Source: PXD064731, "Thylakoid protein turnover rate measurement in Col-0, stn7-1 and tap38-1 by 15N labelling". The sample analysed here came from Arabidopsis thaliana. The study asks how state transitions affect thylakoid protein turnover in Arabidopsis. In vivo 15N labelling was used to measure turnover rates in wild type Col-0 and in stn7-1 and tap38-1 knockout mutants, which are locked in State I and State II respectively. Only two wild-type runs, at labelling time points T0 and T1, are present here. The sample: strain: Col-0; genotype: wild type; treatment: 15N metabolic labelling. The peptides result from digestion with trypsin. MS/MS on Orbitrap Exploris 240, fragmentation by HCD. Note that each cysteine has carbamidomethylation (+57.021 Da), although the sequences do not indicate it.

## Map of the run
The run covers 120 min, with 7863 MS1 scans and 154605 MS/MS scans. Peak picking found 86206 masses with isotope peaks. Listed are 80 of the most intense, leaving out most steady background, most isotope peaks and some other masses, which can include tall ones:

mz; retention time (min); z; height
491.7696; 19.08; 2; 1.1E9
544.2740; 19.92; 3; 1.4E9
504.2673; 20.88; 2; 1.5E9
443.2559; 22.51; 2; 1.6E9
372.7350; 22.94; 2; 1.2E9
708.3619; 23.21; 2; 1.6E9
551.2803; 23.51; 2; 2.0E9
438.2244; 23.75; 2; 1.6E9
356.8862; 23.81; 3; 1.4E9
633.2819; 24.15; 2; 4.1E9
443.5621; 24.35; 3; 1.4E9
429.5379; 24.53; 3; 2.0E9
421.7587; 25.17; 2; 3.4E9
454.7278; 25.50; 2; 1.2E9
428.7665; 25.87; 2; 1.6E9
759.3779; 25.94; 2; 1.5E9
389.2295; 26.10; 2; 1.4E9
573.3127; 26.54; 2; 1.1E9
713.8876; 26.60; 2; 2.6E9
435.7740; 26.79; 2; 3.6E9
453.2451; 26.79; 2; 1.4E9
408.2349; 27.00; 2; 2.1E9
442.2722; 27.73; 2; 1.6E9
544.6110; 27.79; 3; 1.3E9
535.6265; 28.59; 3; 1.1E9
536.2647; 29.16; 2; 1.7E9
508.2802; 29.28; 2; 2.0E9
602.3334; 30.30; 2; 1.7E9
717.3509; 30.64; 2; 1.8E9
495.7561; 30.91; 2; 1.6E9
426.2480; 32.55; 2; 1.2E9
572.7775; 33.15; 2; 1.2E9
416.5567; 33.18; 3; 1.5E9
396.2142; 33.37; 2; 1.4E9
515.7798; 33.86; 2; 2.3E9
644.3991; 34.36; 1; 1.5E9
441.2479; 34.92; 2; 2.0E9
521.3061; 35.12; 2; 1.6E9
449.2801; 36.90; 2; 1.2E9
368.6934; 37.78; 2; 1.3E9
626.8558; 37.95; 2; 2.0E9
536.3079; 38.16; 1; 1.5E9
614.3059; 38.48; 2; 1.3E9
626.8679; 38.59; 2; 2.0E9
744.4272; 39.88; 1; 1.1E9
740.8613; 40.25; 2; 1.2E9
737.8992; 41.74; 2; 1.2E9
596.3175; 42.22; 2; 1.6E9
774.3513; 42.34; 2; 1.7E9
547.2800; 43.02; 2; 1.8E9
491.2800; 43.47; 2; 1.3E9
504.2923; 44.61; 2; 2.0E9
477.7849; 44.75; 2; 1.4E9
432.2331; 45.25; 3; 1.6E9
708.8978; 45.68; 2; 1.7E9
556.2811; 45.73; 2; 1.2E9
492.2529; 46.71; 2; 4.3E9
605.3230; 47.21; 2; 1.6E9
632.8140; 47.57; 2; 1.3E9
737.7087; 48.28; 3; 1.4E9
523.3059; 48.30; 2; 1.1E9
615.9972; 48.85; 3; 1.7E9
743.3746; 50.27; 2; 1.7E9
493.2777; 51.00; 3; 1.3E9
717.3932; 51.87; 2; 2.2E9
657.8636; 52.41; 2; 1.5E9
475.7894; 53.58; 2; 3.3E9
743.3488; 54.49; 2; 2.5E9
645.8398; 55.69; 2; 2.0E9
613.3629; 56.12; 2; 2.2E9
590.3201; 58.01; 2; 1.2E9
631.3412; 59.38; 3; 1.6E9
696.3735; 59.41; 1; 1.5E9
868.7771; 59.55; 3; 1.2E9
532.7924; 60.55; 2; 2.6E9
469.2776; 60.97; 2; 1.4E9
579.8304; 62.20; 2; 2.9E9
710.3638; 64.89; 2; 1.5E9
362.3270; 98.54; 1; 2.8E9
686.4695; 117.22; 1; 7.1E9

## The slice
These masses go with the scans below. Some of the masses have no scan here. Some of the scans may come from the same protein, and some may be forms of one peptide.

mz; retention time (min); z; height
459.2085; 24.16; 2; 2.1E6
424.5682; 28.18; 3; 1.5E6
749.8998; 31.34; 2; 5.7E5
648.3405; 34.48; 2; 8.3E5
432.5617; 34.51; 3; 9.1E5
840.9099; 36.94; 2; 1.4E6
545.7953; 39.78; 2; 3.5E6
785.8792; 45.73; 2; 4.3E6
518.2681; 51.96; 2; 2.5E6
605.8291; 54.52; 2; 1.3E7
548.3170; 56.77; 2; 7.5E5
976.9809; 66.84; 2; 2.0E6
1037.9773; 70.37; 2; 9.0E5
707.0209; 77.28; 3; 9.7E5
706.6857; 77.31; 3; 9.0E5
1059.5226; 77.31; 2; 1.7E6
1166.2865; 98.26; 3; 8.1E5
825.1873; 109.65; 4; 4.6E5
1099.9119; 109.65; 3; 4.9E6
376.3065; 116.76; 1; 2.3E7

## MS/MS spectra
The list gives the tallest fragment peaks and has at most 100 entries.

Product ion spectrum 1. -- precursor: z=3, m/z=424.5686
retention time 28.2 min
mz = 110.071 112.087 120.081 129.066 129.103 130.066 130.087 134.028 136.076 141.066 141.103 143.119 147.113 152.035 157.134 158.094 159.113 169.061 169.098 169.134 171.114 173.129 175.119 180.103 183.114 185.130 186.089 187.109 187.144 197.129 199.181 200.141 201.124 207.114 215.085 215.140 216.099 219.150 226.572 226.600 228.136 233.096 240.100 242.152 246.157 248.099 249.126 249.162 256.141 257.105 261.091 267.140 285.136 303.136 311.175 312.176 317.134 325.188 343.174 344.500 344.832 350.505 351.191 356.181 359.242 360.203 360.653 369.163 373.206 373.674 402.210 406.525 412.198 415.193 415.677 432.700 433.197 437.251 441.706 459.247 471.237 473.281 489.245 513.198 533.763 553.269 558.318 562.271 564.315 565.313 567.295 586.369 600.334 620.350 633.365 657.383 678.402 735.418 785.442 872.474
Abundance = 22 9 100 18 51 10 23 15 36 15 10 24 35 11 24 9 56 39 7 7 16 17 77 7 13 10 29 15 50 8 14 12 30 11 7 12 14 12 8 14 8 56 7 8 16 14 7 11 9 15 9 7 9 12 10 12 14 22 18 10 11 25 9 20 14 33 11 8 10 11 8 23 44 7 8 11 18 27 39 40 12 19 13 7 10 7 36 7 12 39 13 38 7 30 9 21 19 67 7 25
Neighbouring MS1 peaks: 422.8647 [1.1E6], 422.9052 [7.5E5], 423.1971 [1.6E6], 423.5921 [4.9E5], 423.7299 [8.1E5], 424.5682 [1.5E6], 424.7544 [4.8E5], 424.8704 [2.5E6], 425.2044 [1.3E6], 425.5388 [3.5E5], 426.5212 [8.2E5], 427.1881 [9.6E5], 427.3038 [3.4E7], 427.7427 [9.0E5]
Fragment ions: 175.119 y(1) | 312.176 y(2) | 459.247 y(3) | 558.318 y(4) | 657.383 y(5) | 785.442 y(6) | 872.474 y(7) | 186.089 b(2) | 169.061 b(2)-NH3 | 158.094 a(2) | 110.071 immonium H | 112.087 immonium R-NH3 | 120.081 immonium F
Peptide matches: {"GQTLSQVVFHR": "99%"}
Source protein: Probable inactive ATP-dependent zinc metalloprotease FTSHI 1, chloroplastic (FTSHI1, O22993)

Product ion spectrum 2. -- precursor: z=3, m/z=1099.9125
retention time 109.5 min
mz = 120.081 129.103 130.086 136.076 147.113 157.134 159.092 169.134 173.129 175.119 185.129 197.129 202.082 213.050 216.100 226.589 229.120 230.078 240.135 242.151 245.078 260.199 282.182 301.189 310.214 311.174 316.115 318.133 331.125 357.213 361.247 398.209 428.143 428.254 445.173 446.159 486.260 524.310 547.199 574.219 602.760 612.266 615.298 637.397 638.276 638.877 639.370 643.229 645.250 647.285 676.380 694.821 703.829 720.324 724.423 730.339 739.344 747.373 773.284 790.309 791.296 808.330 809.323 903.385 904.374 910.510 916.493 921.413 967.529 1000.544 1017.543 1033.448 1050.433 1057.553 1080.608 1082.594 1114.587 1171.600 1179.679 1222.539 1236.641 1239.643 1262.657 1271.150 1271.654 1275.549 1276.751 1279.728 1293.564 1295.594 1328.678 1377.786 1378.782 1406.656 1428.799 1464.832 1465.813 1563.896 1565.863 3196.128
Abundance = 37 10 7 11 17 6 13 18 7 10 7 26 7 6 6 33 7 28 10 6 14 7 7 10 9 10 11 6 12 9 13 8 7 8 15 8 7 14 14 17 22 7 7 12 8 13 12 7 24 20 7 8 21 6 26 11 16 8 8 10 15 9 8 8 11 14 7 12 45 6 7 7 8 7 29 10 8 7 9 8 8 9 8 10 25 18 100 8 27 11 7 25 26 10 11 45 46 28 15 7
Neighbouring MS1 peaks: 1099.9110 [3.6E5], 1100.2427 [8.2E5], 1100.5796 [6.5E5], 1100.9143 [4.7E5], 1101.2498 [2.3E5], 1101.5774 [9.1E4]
Fragment ions: 147.113 y(1) | 260.199 y(2) | 361.247 y(3) | 524.310 y(4) | 637.397 y(5) | 724.423 y(6) | 910.510 y(7) | 967.529 y(8) | 1080.608 y(9) | 1179.679 y(10) | 1276.751 y(11) | 638.877 y(11)^2 | 1377.786 y(12) | 1464.832 y(13) | 1563.896 y(14) | 230.078 b(2) | 331.125 b(3) | 446.159 b(4) | 547.199 b(5) | 808.330 b(8) | 921.413 b(9) | 1050.433 b(10) | 1222.539 b(12) | 1293.564 b(13) | 1406.656 b(14) | 129.103 y(1)-H2O | 130.086 y(1)-NH3 | 213.050 b(2)-NH3 | 428.143 b(4)-H2O | 643.229 b(7)-H2O | 790.309 b(8)-H2O | 791.296 b(8)-NH3 | 903.385 b(9)-H2O | 904.374 b(9)-NH3 | 1275.549 b(13)-H2O | 202.082 a(2) | 157.134 int. AI-CO | 169.134 int. PV-CO | 185.129 int. AI | 197.129 int. PV | 216.100 int. NT | 242.151 int. IAG | 310.214 int. PVI | 318.133 int. TDT | 357.213 int. TAAI | 120.081 immonium F | 136.076 immonium Y | 159.092 immonium W | 1378.782 y(12) 13C
Peptide matches: {"DNTDTGGFLETAAIAGSLVSTPVIGWSLYTLK": "99%"}
Source protein: Uncharacterized protein T3A5.60 (T3A5.60, Q9SCQ8)

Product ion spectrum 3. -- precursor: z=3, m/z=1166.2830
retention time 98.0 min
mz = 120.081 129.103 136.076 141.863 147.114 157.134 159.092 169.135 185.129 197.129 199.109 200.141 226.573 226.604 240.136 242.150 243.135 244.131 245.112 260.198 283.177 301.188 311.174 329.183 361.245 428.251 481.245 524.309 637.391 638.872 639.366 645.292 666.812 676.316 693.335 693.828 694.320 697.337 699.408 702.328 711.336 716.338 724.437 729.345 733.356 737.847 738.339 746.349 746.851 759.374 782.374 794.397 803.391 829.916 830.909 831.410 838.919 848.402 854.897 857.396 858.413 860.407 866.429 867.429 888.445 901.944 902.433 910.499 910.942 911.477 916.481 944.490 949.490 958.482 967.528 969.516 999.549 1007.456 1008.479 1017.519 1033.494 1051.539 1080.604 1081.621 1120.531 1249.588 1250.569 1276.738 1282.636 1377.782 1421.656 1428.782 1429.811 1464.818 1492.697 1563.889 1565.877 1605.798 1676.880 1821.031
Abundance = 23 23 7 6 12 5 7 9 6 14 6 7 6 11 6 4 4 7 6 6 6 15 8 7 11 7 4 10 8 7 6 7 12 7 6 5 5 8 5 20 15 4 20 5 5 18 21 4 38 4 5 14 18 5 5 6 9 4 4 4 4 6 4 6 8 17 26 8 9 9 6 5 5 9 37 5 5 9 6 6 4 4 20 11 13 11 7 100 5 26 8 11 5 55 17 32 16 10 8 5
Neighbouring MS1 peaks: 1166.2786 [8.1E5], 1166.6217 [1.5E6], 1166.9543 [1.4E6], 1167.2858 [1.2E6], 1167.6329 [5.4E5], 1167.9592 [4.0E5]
Relative to scan 2, this peptide measures about 199.11 Da heavier. Recurring here: scan 2's y(7), y(8), y(9), y(11), y(11)^2, y(12), y(13) and y(14). Shifted by that mass: scan 2's b(8) to 1007.456 (b(10) here), b(9) to 1120.531 (b(11) here), b(12) to 1421.656 (b(14) here), b(13) to 1492.697 (b(15) here), b(14) to 1605.798 (b(16) here).
Fragment ions: 147.114 y(1) | 260.198 y(2) | 361.245 y(3) | 524.309 y(4) | 637.391 y(5) | 724.437 y(6) | 910.499 y(7) | 967.528 y(8) | 1080.604 y(9) | 1276.738 y(11) | 638.872 y(11)^2 | 1377.782 y(12) | 1464.818 y(13) | 1563.889 y(14) | 1821.031 y(17) | 200.141 b(2) | 645.292 b(6) | 746.349 b(7) | 1007.456 b(10) | 1120.531 b(11) | 1249.588 b(12) | 1421.656 b(14) | 711.336 b(14)^2 | 1492.697 b(15) | 746.851 b(15)^2 | 1605.798 b(16) | 803.391 b(16)^2 | 838.919 b(17)^2 | 867.429 b(18)^2 | 910.942 b(19)^2 | 129.103 y(1)-H2O | 666.812 b(13)-H2O^2 | 702.328 b(14)-H2O^2 | 737.847 b(15)-H2O^2 | 738.339 b(15)-NH3^2 | 794.397 b(16)-H2O^2 | 829.916 b(17)-H2O^2 | 858.413 b(18)-H2O^2 | 901.944 b(19)-H2O^2 | 902.433 b(19)-NH3^2 | 958.482 b(20)-H2O^2 | 1051.539 b(22)-H2O^2 | 157.134 int. AI-CO | 169.135 int. PV-CO | 185.129 int. AI | 197.129 int. PV | 199.109 int. TP | 242.150 int. IAG | 243.135 int. LE | 244.131 int. KD | 329.183 int. IAGS | 120.081 immonium F | 136.076 immonium Y | 159.092 immonium W
Peptide matches: {"AKDNTDTGGFLETAAIAGSLVSTPVIGWSLYTLK": "99%"}
Source protein: Uncharacterized protein T3A5.60 (T3A5.60, Q9SCQ8)

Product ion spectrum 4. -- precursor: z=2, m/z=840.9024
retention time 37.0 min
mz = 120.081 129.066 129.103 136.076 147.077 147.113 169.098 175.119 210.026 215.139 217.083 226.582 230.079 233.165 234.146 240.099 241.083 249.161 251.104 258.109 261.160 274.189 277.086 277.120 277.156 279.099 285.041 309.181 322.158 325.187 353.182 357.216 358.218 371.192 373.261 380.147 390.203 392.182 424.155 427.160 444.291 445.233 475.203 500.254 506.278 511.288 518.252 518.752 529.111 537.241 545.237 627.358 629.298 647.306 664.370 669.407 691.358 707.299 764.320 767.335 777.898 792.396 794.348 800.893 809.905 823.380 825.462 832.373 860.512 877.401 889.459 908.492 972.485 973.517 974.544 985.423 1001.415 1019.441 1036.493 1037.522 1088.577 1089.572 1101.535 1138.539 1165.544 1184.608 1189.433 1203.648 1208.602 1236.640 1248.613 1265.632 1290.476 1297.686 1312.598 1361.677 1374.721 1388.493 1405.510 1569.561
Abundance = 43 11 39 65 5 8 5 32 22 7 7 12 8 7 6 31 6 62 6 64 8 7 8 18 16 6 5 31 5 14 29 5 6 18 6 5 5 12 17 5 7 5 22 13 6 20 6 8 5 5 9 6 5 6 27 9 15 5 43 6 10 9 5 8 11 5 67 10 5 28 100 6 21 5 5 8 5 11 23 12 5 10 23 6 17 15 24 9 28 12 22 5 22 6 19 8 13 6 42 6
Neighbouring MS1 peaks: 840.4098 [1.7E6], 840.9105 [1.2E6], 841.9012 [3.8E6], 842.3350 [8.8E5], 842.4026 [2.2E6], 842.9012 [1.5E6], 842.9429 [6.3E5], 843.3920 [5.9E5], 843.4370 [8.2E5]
Fragment ions: 175.119 y(1) | 274.189 y(2) | 373.261 y(3) | 444.291 y(4) | 974.544 y(9) | 1089.572 y(10) | 1236.640 y(11) | 230.079 b(2) | 427.160 b(4)-H2O | 832.373 prec-NH3^2 | 120.081 immonium F
Peptide matches: {"NDNTFDN(deam)STNIAVVR": "45%", "NDNTFDNSTN(deam)IAVVR": "25%"}
Localization is not certain.
Source protein: Uncharacterized methyltransferase At2g41040, chloroplastic (At2g41040, Q0WPT7), if the peptide is right

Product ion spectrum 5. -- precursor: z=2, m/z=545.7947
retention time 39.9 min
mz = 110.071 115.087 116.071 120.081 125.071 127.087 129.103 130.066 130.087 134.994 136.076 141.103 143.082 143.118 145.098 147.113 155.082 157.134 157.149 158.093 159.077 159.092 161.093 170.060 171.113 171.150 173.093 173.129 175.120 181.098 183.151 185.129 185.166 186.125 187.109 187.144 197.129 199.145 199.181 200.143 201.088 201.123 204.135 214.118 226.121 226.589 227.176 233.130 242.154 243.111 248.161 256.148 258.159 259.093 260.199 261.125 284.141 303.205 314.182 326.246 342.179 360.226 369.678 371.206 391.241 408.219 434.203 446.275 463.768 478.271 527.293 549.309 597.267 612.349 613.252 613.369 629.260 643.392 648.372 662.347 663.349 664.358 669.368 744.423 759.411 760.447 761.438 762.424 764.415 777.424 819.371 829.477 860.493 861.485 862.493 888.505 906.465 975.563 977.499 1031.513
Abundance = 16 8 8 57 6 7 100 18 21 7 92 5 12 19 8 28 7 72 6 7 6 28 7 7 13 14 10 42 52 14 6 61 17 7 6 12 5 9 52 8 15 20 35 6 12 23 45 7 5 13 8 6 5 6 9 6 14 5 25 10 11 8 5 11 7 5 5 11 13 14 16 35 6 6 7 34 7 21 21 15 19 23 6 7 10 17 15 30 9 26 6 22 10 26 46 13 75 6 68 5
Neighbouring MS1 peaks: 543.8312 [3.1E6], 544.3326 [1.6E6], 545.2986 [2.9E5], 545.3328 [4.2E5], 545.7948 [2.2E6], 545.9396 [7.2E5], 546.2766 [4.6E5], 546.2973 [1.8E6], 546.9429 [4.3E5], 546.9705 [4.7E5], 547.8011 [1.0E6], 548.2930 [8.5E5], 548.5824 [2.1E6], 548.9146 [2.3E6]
Fragment ions: 147.113 y(1) | 260.199 y(2) | 391.241 y(3) | 478.271 y(4) | 549.309 y(5) | 648.372 y(6) | 777.424 y(7) | 906.465 y(8) | 977.499 y(9) | 185.129 b(2) | 129.103 y(1)-H2O | 130.087 y(1)-NH3 | 759.411 y(7)-H2O | 157.134 a(2)
Peptide matches: {"IAEEVASMLK": "99%"}
Source protein: At5g45170 (At5g45170, Q6NMA9)

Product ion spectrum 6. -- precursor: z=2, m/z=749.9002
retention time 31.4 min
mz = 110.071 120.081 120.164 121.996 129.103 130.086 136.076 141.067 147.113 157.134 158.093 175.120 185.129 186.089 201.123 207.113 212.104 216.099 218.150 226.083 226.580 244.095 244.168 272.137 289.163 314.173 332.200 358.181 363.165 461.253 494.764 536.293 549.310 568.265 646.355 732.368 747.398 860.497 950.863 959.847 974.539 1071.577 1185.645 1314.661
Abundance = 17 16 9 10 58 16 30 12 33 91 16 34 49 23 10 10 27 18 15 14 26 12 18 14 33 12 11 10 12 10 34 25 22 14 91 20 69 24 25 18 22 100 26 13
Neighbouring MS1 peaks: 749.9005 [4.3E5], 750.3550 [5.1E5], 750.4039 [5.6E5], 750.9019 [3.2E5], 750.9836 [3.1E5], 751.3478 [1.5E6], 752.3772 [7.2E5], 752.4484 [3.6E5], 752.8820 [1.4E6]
Fragment ions: 175.120 y(1) | 549.310 y(5) | 646.355 y(6) | 747.398 y(7) | 860.497 y(8) | 974.539 y(9) | 1071.577 y(10) | 536.293 y(10)^2 | 1185.645 y(11) | 1314.661 y(12) | 185.129 b(2) | 314.173 b(3) | 158.093 y(1)-NH3 | 157.134 a(2) | 201.123 int. SL | 212.104 int. NP | 216.099 int. EN-CO | 226.083 int. EN-H2O | 244.095 int. EN
Peptide matches: {"AIENPNLTPSSSLR": "99%"}
Source protein: GATA zinc finger protein (At3g52610, A0A5S9XKC1)

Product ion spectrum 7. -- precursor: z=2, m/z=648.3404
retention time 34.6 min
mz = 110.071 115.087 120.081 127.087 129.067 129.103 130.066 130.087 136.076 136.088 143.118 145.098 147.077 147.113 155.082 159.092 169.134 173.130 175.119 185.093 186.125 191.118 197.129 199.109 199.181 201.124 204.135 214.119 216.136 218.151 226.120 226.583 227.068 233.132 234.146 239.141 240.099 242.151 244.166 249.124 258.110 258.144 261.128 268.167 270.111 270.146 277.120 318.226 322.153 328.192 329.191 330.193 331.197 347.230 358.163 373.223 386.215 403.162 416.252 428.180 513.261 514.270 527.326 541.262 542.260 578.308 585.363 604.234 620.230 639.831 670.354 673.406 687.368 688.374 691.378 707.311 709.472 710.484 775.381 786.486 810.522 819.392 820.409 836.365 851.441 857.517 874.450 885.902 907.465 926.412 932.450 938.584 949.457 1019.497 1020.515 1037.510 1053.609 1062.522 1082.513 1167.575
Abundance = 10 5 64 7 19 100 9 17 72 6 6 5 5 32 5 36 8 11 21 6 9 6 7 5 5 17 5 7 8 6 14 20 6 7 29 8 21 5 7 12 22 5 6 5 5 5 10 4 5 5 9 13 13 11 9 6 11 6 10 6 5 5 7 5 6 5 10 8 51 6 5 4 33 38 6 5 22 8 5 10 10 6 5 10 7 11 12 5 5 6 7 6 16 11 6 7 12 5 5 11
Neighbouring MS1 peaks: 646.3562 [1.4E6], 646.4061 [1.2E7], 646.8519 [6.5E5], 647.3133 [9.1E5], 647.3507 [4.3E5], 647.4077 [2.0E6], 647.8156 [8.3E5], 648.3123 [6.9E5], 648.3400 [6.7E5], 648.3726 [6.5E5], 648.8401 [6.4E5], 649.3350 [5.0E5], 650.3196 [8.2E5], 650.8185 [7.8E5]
Fragment ions: 147.113 y(1) | 234.146 y(2) | 347.230 y(3) | 1167.575 y(10) | 836.365 b(7) | 949.457 b(8) | 1062.522 b(9) | 129.103 y(1)-H2O | 130.087 y(1)-NH3 | 216.136 y(2)-H2O | 226.120 b(2)-NH3 | 639.831 prec-NH3^2 | 120.081 immonium F
Peptide matches: {"KNAMDEFLISK": "99%"}
Source protein: At5g45170 (At5g45170, Q6NMA9)

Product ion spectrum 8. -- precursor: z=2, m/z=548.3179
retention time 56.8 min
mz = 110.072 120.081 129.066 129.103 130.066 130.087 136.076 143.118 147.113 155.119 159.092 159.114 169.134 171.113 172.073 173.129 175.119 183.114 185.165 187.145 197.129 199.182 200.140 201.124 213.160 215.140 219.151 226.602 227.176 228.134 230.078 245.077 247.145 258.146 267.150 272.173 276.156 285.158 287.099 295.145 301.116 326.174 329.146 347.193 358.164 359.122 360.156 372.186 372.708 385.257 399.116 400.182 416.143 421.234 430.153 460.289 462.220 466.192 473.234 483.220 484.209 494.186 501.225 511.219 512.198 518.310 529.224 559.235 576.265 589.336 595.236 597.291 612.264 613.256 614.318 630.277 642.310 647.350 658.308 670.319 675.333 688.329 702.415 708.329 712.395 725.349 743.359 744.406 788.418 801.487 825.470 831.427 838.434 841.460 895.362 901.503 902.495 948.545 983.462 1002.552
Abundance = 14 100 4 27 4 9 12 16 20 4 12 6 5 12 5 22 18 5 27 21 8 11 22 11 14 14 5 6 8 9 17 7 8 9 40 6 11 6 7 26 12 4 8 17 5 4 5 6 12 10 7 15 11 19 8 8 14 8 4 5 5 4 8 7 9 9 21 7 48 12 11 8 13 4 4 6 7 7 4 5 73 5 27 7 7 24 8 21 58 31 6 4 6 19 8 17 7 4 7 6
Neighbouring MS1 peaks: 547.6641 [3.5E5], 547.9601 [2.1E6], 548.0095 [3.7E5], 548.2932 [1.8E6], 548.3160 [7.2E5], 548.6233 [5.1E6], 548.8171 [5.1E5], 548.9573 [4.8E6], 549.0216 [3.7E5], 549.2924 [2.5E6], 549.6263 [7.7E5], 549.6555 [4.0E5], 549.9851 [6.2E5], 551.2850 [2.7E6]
Fragment ions: 175.119 y(1) | 460.289 y(4) | 589.336 y(5) | 702.415 y(6) | 801.487 y(7) | 948.545 y(8) | 295.145 b(2) | 267.150 a(2) | 120.081 immonium F
Peptide matches: {"FFVLETIAR": "99%"}
Source protein: Ubiquinol oxidase 4, chloroplastic/chromoplastic (AOX4, Q56X52)
Another precursor seems to contribute: TSGNLSQIPPFDIPR, 3+, precursor 547.96. Ions: 272.173 y(2) | 385.257 y(3) | 473.234 b(5) | 647.350 y(5) | 688.329 b(7) | 744.406 y(6) | 841.460 y(7)

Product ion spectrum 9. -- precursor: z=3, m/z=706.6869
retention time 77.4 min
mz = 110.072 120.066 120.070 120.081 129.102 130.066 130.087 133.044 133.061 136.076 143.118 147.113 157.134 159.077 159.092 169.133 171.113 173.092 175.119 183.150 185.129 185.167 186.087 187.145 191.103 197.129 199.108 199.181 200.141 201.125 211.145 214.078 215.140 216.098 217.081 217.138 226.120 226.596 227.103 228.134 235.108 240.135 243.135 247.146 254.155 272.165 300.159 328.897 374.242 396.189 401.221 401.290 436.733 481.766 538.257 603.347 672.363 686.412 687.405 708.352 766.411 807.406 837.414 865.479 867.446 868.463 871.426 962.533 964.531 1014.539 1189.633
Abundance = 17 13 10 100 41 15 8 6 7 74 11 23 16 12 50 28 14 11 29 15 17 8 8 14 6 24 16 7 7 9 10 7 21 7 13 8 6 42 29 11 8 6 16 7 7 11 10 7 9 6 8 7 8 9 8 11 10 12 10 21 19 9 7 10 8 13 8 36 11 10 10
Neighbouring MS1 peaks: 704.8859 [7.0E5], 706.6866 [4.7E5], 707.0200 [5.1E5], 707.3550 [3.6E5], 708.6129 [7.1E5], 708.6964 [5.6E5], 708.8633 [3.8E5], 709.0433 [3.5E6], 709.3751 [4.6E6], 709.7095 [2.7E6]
Fragment ions: 175.119 y(1) | 401.290 y(3) | 603.347 y(5) | 766.411 y(6) | 865.479 y(7) | 962.533 y(8) | 481.766 y(8)^2 | 171.113 b(2) | 143.118 a(2) | 133.044 immonium C(cam) | 136.076 immonium Y | 159.092 immonium W
Peptide matches: {"LGLDCANWPEPVYSDLLR": "90%"}
Source protein: At5g45170 (At5g45170, Q6NMA9)

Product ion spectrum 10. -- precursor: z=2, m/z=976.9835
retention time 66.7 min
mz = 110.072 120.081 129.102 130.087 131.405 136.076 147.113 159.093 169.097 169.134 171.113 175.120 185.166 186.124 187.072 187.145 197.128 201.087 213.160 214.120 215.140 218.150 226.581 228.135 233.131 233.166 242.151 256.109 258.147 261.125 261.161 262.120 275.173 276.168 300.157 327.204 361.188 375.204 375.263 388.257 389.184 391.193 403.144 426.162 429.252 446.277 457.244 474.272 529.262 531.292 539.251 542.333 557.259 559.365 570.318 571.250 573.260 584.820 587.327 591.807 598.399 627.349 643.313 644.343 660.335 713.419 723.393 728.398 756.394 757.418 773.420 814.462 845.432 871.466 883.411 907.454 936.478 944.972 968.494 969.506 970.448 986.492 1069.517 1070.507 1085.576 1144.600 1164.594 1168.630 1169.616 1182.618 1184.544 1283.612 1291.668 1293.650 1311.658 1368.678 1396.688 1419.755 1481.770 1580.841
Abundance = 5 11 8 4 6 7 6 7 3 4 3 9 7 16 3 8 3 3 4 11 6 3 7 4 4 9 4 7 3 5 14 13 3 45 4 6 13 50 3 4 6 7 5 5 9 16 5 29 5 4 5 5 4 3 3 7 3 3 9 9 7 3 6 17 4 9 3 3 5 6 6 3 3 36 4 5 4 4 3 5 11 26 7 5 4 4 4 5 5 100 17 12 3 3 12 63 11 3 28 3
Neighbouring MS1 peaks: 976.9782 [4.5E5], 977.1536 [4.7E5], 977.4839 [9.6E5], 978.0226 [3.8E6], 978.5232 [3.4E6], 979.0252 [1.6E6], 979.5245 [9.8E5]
Fragment ions: 175.120 y(1) | 723.393 y(7) | 883.411 y(8) | 970.448 y(9) | 1069.517 y(10) | 1184.544 y(11) | 1283.612 y(12) | 1396.688 y(13) | 201.087 b(2) | 557.259 b(6) | 426.162 b(5)-H2O | 539.251 b(6)-H2O | 529.262 a(6) | 120.081 immonium F
Peptide matches: {"EAEGGLLVDVSCGSGLFSR": "90%"}
Source protein: Uncharacterized methyltransferase At2g41040, chloroplastic (At2g41040, Q0WPT7)

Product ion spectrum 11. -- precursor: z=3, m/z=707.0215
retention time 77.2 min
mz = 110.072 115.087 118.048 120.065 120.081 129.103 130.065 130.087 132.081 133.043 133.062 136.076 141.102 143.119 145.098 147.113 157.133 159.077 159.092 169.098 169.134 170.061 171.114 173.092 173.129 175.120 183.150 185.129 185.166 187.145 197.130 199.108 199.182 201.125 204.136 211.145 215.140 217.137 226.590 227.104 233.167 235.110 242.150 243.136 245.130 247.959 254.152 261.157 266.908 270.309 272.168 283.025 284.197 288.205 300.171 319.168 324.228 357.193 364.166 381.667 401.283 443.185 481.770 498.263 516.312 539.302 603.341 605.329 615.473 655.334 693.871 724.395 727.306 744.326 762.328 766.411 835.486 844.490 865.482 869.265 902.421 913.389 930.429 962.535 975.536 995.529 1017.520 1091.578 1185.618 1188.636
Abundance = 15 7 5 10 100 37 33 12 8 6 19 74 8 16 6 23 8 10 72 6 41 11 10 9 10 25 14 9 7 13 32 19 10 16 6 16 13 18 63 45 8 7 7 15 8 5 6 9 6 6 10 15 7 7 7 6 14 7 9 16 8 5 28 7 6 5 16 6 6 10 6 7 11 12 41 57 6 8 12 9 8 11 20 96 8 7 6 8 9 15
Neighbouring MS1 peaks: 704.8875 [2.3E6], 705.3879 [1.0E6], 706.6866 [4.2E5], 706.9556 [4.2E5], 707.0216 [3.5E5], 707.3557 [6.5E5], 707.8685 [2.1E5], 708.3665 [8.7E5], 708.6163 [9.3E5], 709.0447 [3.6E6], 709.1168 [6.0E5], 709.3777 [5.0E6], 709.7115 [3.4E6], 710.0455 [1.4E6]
Fragment ions: 175.120 y(1) | 288.205 y(2) | 401.283 y(3) | 516.312 y(4) | 603.341 y(5) | 766.411 y(6) | 865.482 y(7) | 962.535 y(8) | 481.770 y(8)^2 | 1091.578 y(9) | 1188.636 y(10) | 171.114 b(2) | 284.197 b(3) | 744.326 b(7) | 930.429 b(8) | 727.306 b(7)-NH3 | 913.389 b(8)-NH3 | 143.119 a(2) | 902.421 a(8) | 133.043 immonium C(cam) | 136.076 immonium Y | 159.092 immonium W
Peptide matches: {"LGLDCANWPEPVYSDLLR picked at isotope +1": "99%"}
Source protein: At5g45170 (At5g45170, Q6NMA9)

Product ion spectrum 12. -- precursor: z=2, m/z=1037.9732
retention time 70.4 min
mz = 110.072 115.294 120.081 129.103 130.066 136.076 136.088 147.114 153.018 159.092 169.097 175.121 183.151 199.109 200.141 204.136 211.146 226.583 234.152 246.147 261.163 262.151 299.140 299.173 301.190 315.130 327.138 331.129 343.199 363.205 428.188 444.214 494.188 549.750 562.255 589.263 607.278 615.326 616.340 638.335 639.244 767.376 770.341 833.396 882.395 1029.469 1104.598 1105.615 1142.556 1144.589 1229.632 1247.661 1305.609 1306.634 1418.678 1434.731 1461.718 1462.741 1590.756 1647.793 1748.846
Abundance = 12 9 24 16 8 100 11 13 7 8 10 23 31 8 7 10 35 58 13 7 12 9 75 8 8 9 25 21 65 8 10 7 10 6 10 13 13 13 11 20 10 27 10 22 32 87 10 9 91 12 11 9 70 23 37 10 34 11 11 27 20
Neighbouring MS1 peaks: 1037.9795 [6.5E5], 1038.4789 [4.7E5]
Fragment ions: 175.121 y(1) | 262.151 y(2) | 363.205 y(3) | 638.335 y(5) | 767.376 y(6) | 882.395 y(7) | 1029.469 y(8) | 1142.556 y(9) | 1305.609 y(10) | 1418.678 y(11) | 1590.756 y(13) | 1647.793 y(14) | 1748.846 y(15) | 327.138 b(2) | 428.188 b(3) | 770.341 b(7) | 639.244 b(6)-H2O | 299.140 a(2) | 261.163 int. LF | 331.129 int. TGGD | 120.081 immonium F | 136.076 immonium Y
Peptide matches: {"YYTGGDLYLFDEFQTSR": "99%"}
Source protein: Ubiquinol oxidase 4, chloroplastic/chromoplastic (AOX4, Q56X52)

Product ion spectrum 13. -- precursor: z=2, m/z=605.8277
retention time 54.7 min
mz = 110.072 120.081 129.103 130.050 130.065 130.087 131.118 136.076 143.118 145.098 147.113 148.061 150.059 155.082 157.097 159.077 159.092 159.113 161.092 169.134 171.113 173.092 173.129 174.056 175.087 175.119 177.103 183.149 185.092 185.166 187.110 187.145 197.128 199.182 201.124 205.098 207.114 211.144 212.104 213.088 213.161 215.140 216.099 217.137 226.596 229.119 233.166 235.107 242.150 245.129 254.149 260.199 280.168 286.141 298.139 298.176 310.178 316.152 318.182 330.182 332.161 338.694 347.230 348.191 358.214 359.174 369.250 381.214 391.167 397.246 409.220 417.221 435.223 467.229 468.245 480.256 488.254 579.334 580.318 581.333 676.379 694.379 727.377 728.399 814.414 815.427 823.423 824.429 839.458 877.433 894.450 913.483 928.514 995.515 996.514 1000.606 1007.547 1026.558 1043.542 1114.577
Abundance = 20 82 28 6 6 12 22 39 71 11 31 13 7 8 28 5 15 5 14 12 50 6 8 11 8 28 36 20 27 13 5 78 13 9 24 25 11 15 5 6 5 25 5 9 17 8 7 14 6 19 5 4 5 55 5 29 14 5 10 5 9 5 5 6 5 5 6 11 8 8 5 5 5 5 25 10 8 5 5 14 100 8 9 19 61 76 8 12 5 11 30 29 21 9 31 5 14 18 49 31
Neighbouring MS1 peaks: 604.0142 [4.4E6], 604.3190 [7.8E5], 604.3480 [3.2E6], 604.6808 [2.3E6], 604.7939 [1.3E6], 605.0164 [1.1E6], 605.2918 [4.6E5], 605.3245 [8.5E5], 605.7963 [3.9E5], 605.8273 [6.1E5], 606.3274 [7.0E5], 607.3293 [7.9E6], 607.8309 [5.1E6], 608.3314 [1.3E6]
Fragment ions: 175.119 y(1) | 467.229 y(3) | 580.318 y(4) | 727.377 y(5) | 814.414 y(6) | 913.483 y(7) | 1026.558 y(8) | 185.092 b(2) | 298.176 b(3) | 397.246 b(4) | 280.168 b(3)-H2O | 157.097 a(2) | 369.250 a(4) | 330.182 int. SFL-H2O | 348.191 int. SFL | 120.081 immonium F | 136.076 immonium Y
Peptide matches: {"SPLVSFLYER": "99%"}
Source protein: Uncharacterized methyltransferase At2g41040, chloroplastic (At2g41040, Q0WPT7)

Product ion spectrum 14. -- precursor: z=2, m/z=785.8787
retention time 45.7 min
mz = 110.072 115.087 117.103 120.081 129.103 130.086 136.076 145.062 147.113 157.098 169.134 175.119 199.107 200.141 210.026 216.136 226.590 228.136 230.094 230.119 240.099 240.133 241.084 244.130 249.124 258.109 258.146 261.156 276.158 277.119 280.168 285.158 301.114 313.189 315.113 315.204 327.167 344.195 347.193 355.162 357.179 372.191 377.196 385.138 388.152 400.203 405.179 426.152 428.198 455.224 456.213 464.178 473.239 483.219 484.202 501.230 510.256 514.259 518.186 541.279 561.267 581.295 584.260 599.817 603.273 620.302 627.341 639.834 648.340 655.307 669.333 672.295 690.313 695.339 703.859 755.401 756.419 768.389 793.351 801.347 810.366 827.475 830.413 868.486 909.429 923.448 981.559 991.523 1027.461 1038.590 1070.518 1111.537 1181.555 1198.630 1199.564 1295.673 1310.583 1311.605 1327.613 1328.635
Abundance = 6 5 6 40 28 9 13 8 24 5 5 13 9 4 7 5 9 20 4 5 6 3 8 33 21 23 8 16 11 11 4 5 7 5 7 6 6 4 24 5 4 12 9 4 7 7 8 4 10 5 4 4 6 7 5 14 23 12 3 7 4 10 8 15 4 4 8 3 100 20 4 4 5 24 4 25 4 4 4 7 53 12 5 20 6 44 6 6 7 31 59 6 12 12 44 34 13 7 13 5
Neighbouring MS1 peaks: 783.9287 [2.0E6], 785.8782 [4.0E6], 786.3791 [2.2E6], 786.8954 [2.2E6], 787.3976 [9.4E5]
Fragment ions: 147.113 y(1) | 276.158 y(2) | 347.193 y(3) | 510.256 y(4) | 581.295 y(5) | 695.339 y(6) | 810.366 y(7) | 923.448 y(8) | 1070.518 y(9) | 1199.564 y(10) | 1327.613 y(11) | 145.062 b(2) | 244.130 b(3) | 372.191 b(4) | 501.230 b(5) | 129.103 y(1)-H2O | 130.086 y(1)-NH3 | 258.146 y(2)-H2O | 1181.555 y(10)-H2O | 1310.583 y(11)-NH3 | 655.307 y(11)-H2O^2 | 355.162 b(4)-NH3 | 483.219 b(5)-H2O | 484.202 b(5)-NH3 | 216.136 a(3) | 344.195 a(4) | 473.239 a(5) | 157.098 int. GV | 200.141 int. VQ-CO | 228.136 int. VQ | 240.099 int. QE-H2O | 249.124 int. EF-CO | 258.109 int. QE | 277.119 int. EF | 285.158 int. GVQ | 301.114 int. DNA | 357.179 int. VQE | 405.179 int. QEF | 464.178 int. DNAY | 120.081 immonium F | 136.076 immonium Y
Peptide matches: {"SGVQEFIDNAYAEK": "99%"}
Source protein: At5g45170 (At5g45170, Q6NMA9)

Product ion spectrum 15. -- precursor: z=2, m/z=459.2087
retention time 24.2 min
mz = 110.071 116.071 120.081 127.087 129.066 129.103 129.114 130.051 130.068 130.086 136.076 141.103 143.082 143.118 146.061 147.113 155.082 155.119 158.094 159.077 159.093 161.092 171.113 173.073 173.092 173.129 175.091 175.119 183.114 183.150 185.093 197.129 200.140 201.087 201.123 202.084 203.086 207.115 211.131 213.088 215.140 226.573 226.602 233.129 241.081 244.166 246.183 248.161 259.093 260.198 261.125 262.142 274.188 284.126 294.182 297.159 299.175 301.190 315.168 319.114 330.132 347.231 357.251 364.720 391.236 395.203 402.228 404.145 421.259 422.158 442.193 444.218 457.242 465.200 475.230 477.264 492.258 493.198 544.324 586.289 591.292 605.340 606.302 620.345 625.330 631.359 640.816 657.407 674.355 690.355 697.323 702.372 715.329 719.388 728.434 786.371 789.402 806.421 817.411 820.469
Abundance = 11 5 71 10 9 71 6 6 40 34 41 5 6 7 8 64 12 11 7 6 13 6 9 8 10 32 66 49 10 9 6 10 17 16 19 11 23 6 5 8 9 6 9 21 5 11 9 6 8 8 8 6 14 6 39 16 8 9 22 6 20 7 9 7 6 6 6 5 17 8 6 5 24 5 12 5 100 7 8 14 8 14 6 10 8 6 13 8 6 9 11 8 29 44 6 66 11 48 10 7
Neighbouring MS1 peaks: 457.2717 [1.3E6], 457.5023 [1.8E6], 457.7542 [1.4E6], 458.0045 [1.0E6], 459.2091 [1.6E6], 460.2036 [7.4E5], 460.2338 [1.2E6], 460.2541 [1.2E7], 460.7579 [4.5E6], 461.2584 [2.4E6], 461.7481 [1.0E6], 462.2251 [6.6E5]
Fragment ions: 147.113 y(1) | 294.182 y(2) | 457.242 y(3) | 586.289 y(4) | 715.329 y(5) | 786.371 y(6) | 203.086 b(2) | 129.103 y(1)-H2O | 130.086 y(1)-NH3 | 697.323 y(5)-H2O | 175.091 a(2) | 330.132 int. AEE | 404.145 int. EEY-H2O | 422.158 int. EEY | 493.198 int. AEEY | 120.081 immonium F | 136.076 immonium Y
Peptide matches: {"MAEEYFK": "99%"}
Source protein: Uncharacterized methyltransferase At2g41040, chloroplastic (At2g41040, Q0WPT7)

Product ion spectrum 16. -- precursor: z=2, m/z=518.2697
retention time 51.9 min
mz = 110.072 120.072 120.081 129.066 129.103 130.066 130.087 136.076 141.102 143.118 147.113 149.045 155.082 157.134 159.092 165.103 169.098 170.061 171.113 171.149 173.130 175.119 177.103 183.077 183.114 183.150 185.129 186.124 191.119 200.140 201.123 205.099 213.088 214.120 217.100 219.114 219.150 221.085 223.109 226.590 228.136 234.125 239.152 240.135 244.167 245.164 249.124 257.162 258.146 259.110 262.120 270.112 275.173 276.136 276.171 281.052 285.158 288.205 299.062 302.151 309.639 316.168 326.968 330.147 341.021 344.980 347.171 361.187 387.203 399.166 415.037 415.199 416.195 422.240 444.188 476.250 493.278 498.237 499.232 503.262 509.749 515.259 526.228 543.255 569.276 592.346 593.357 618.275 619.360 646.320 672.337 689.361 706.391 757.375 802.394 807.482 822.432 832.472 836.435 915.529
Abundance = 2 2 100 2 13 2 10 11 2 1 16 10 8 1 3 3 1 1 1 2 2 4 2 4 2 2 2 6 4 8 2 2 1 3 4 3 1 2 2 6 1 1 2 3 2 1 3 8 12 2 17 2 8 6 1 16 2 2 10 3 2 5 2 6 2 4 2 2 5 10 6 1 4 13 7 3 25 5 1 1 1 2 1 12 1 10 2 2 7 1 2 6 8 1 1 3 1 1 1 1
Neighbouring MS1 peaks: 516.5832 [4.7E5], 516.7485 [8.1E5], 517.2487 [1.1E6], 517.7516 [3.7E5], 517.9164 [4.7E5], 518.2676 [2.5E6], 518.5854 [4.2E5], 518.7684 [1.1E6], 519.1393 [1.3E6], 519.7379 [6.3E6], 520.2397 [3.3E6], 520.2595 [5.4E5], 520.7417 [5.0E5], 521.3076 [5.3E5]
Fragment ions: 147.113 y(1) | 275.173 y(2) | 422.240 y(3) | 493.278 y(4) | 592.346 y(5) | 706.391 y(6) | 183.077 b(2) | 330.147 b(3) | 444.188 b(4) | 543.255 b(5) | 129.103 y(1)-H2O | 130.087 y(1)-NH3 | 257.162 y(2)-H2O | 258.146 y(2)-NH3 | 476.250 y(4)-NH3 | 689.361 y(6)-NH3 | 836.435 y(7)-NH3 | 526.228 b(5)-NH3 | 155.082 a(2) | 302.151 a(3) | 416.195 a(4) | 515.259 a(5) | 509.749 prec-NH3^2 | 143.118 int. VA-CO | 171.113 int. VA | 186.124 int. NV-CO | 191.119 int. AF-CO | 214.120 int. NV | 219.114 int. AF | 234.125 int. FN-CO | 262.120 int. FN | 276.136 int. FQ | 285.158 int. NVA | 347.171 int. AFQ | 361.187 int. FNV | 120.081 immonium F
Peptide matches: {"(pyro)-QAFNVAFQK": "99%"}
Source protein: At5g45170 (At5g45170, Q6NMA9)

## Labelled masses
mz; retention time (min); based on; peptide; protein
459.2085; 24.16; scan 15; MAEEYFK; At2g41040
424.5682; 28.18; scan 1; GQTLSQVVFHR; FTSHI1
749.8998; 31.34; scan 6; AIENPNLTPSSSLR; GATA zinc finger protein (A0A5S9XKC1)
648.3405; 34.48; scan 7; KNAMDEFLISK; At5g45170 (Q6NMA9)
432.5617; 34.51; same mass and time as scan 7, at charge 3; KNAMDEFLISK; At5g45170 (Q6NMA9)
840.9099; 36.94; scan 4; NDNTFDN(deam)STNIAVVR (only a guess); At2g41040, if the peptide is right
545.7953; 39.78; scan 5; IAEEVASMLK; At5g45170 (Q6NMA9)
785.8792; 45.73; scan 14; SGVQEFIDNAYAEK; At5g45170 (Q6NMA9)
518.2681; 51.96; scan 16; (pyro)-QAFNVAFQK; At5g45170 (Q6NMA9)
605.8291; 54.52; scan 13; SPLVSFLYER; At2g41040
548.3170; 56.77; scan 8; FFVLETIAR; AOX4
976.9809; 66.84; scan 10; EAEGGLLVDVSCGSGLFSR; At2g41040
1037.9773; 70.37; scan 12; YYTGGDLYLFDEFQTSR; AOX4
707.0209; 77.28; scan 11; LGLDCANWPEPVYSDLLR picked at isotope +1; At5g45170 (Q6NMA9)
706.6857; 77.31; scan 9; LGLDCANWPEPVYSDLLR; At5g45170 (Q6NMA9)
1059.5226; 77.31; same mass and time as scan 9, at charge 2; LGLDCANWPEPVYSDLLR; At5g45170 (Q6NMA9)
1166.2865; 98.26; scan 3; AKDNTDTGGFLETAAIAGSLVSTPVIGWSLYTLK; T3A5.60
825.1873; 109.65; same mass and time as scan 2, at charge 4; DNTDTGGFLETAAIAGSLVSTPVIGWSLYTLK; T3A5.60
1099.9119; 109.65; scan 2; DNTDTGGFLETAAIAGSLVSTPVIGWSLYTLK; T3A5.60
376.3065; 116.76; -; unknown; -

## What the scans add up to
- Scans 2 and 3: 2 peptides of Uncharacterized protein T3A5.60 (T3A5.60, Q9SCQ8). These scans cover residues 35-68 of its 319 residues.
- Scans 5, 7, 9, 11, 14 and 16: 5 peptides of At5g45170 (At5g45170, Q6NMA9). These scans cover residues 98-124, 164-174, 180-193 and 270-279 of its 372 residues.
- Scans 8 and 12: 2 peptides of Ubiquinol oxidase 4, chloroplastic/chromoplastic (AOX4, Q56X52). These scans cover residues 132-140 and 257-273 of its 351 residues.
- Scans 10, 13 and 15: 3 peptides of Uncharacterized methyltransferase At2g41040, chloroplastic (At2g41040, Q0WPT7). These scans cover residues 146-155 and 175-200 of its 352 residues. Scan 4 may belong here too.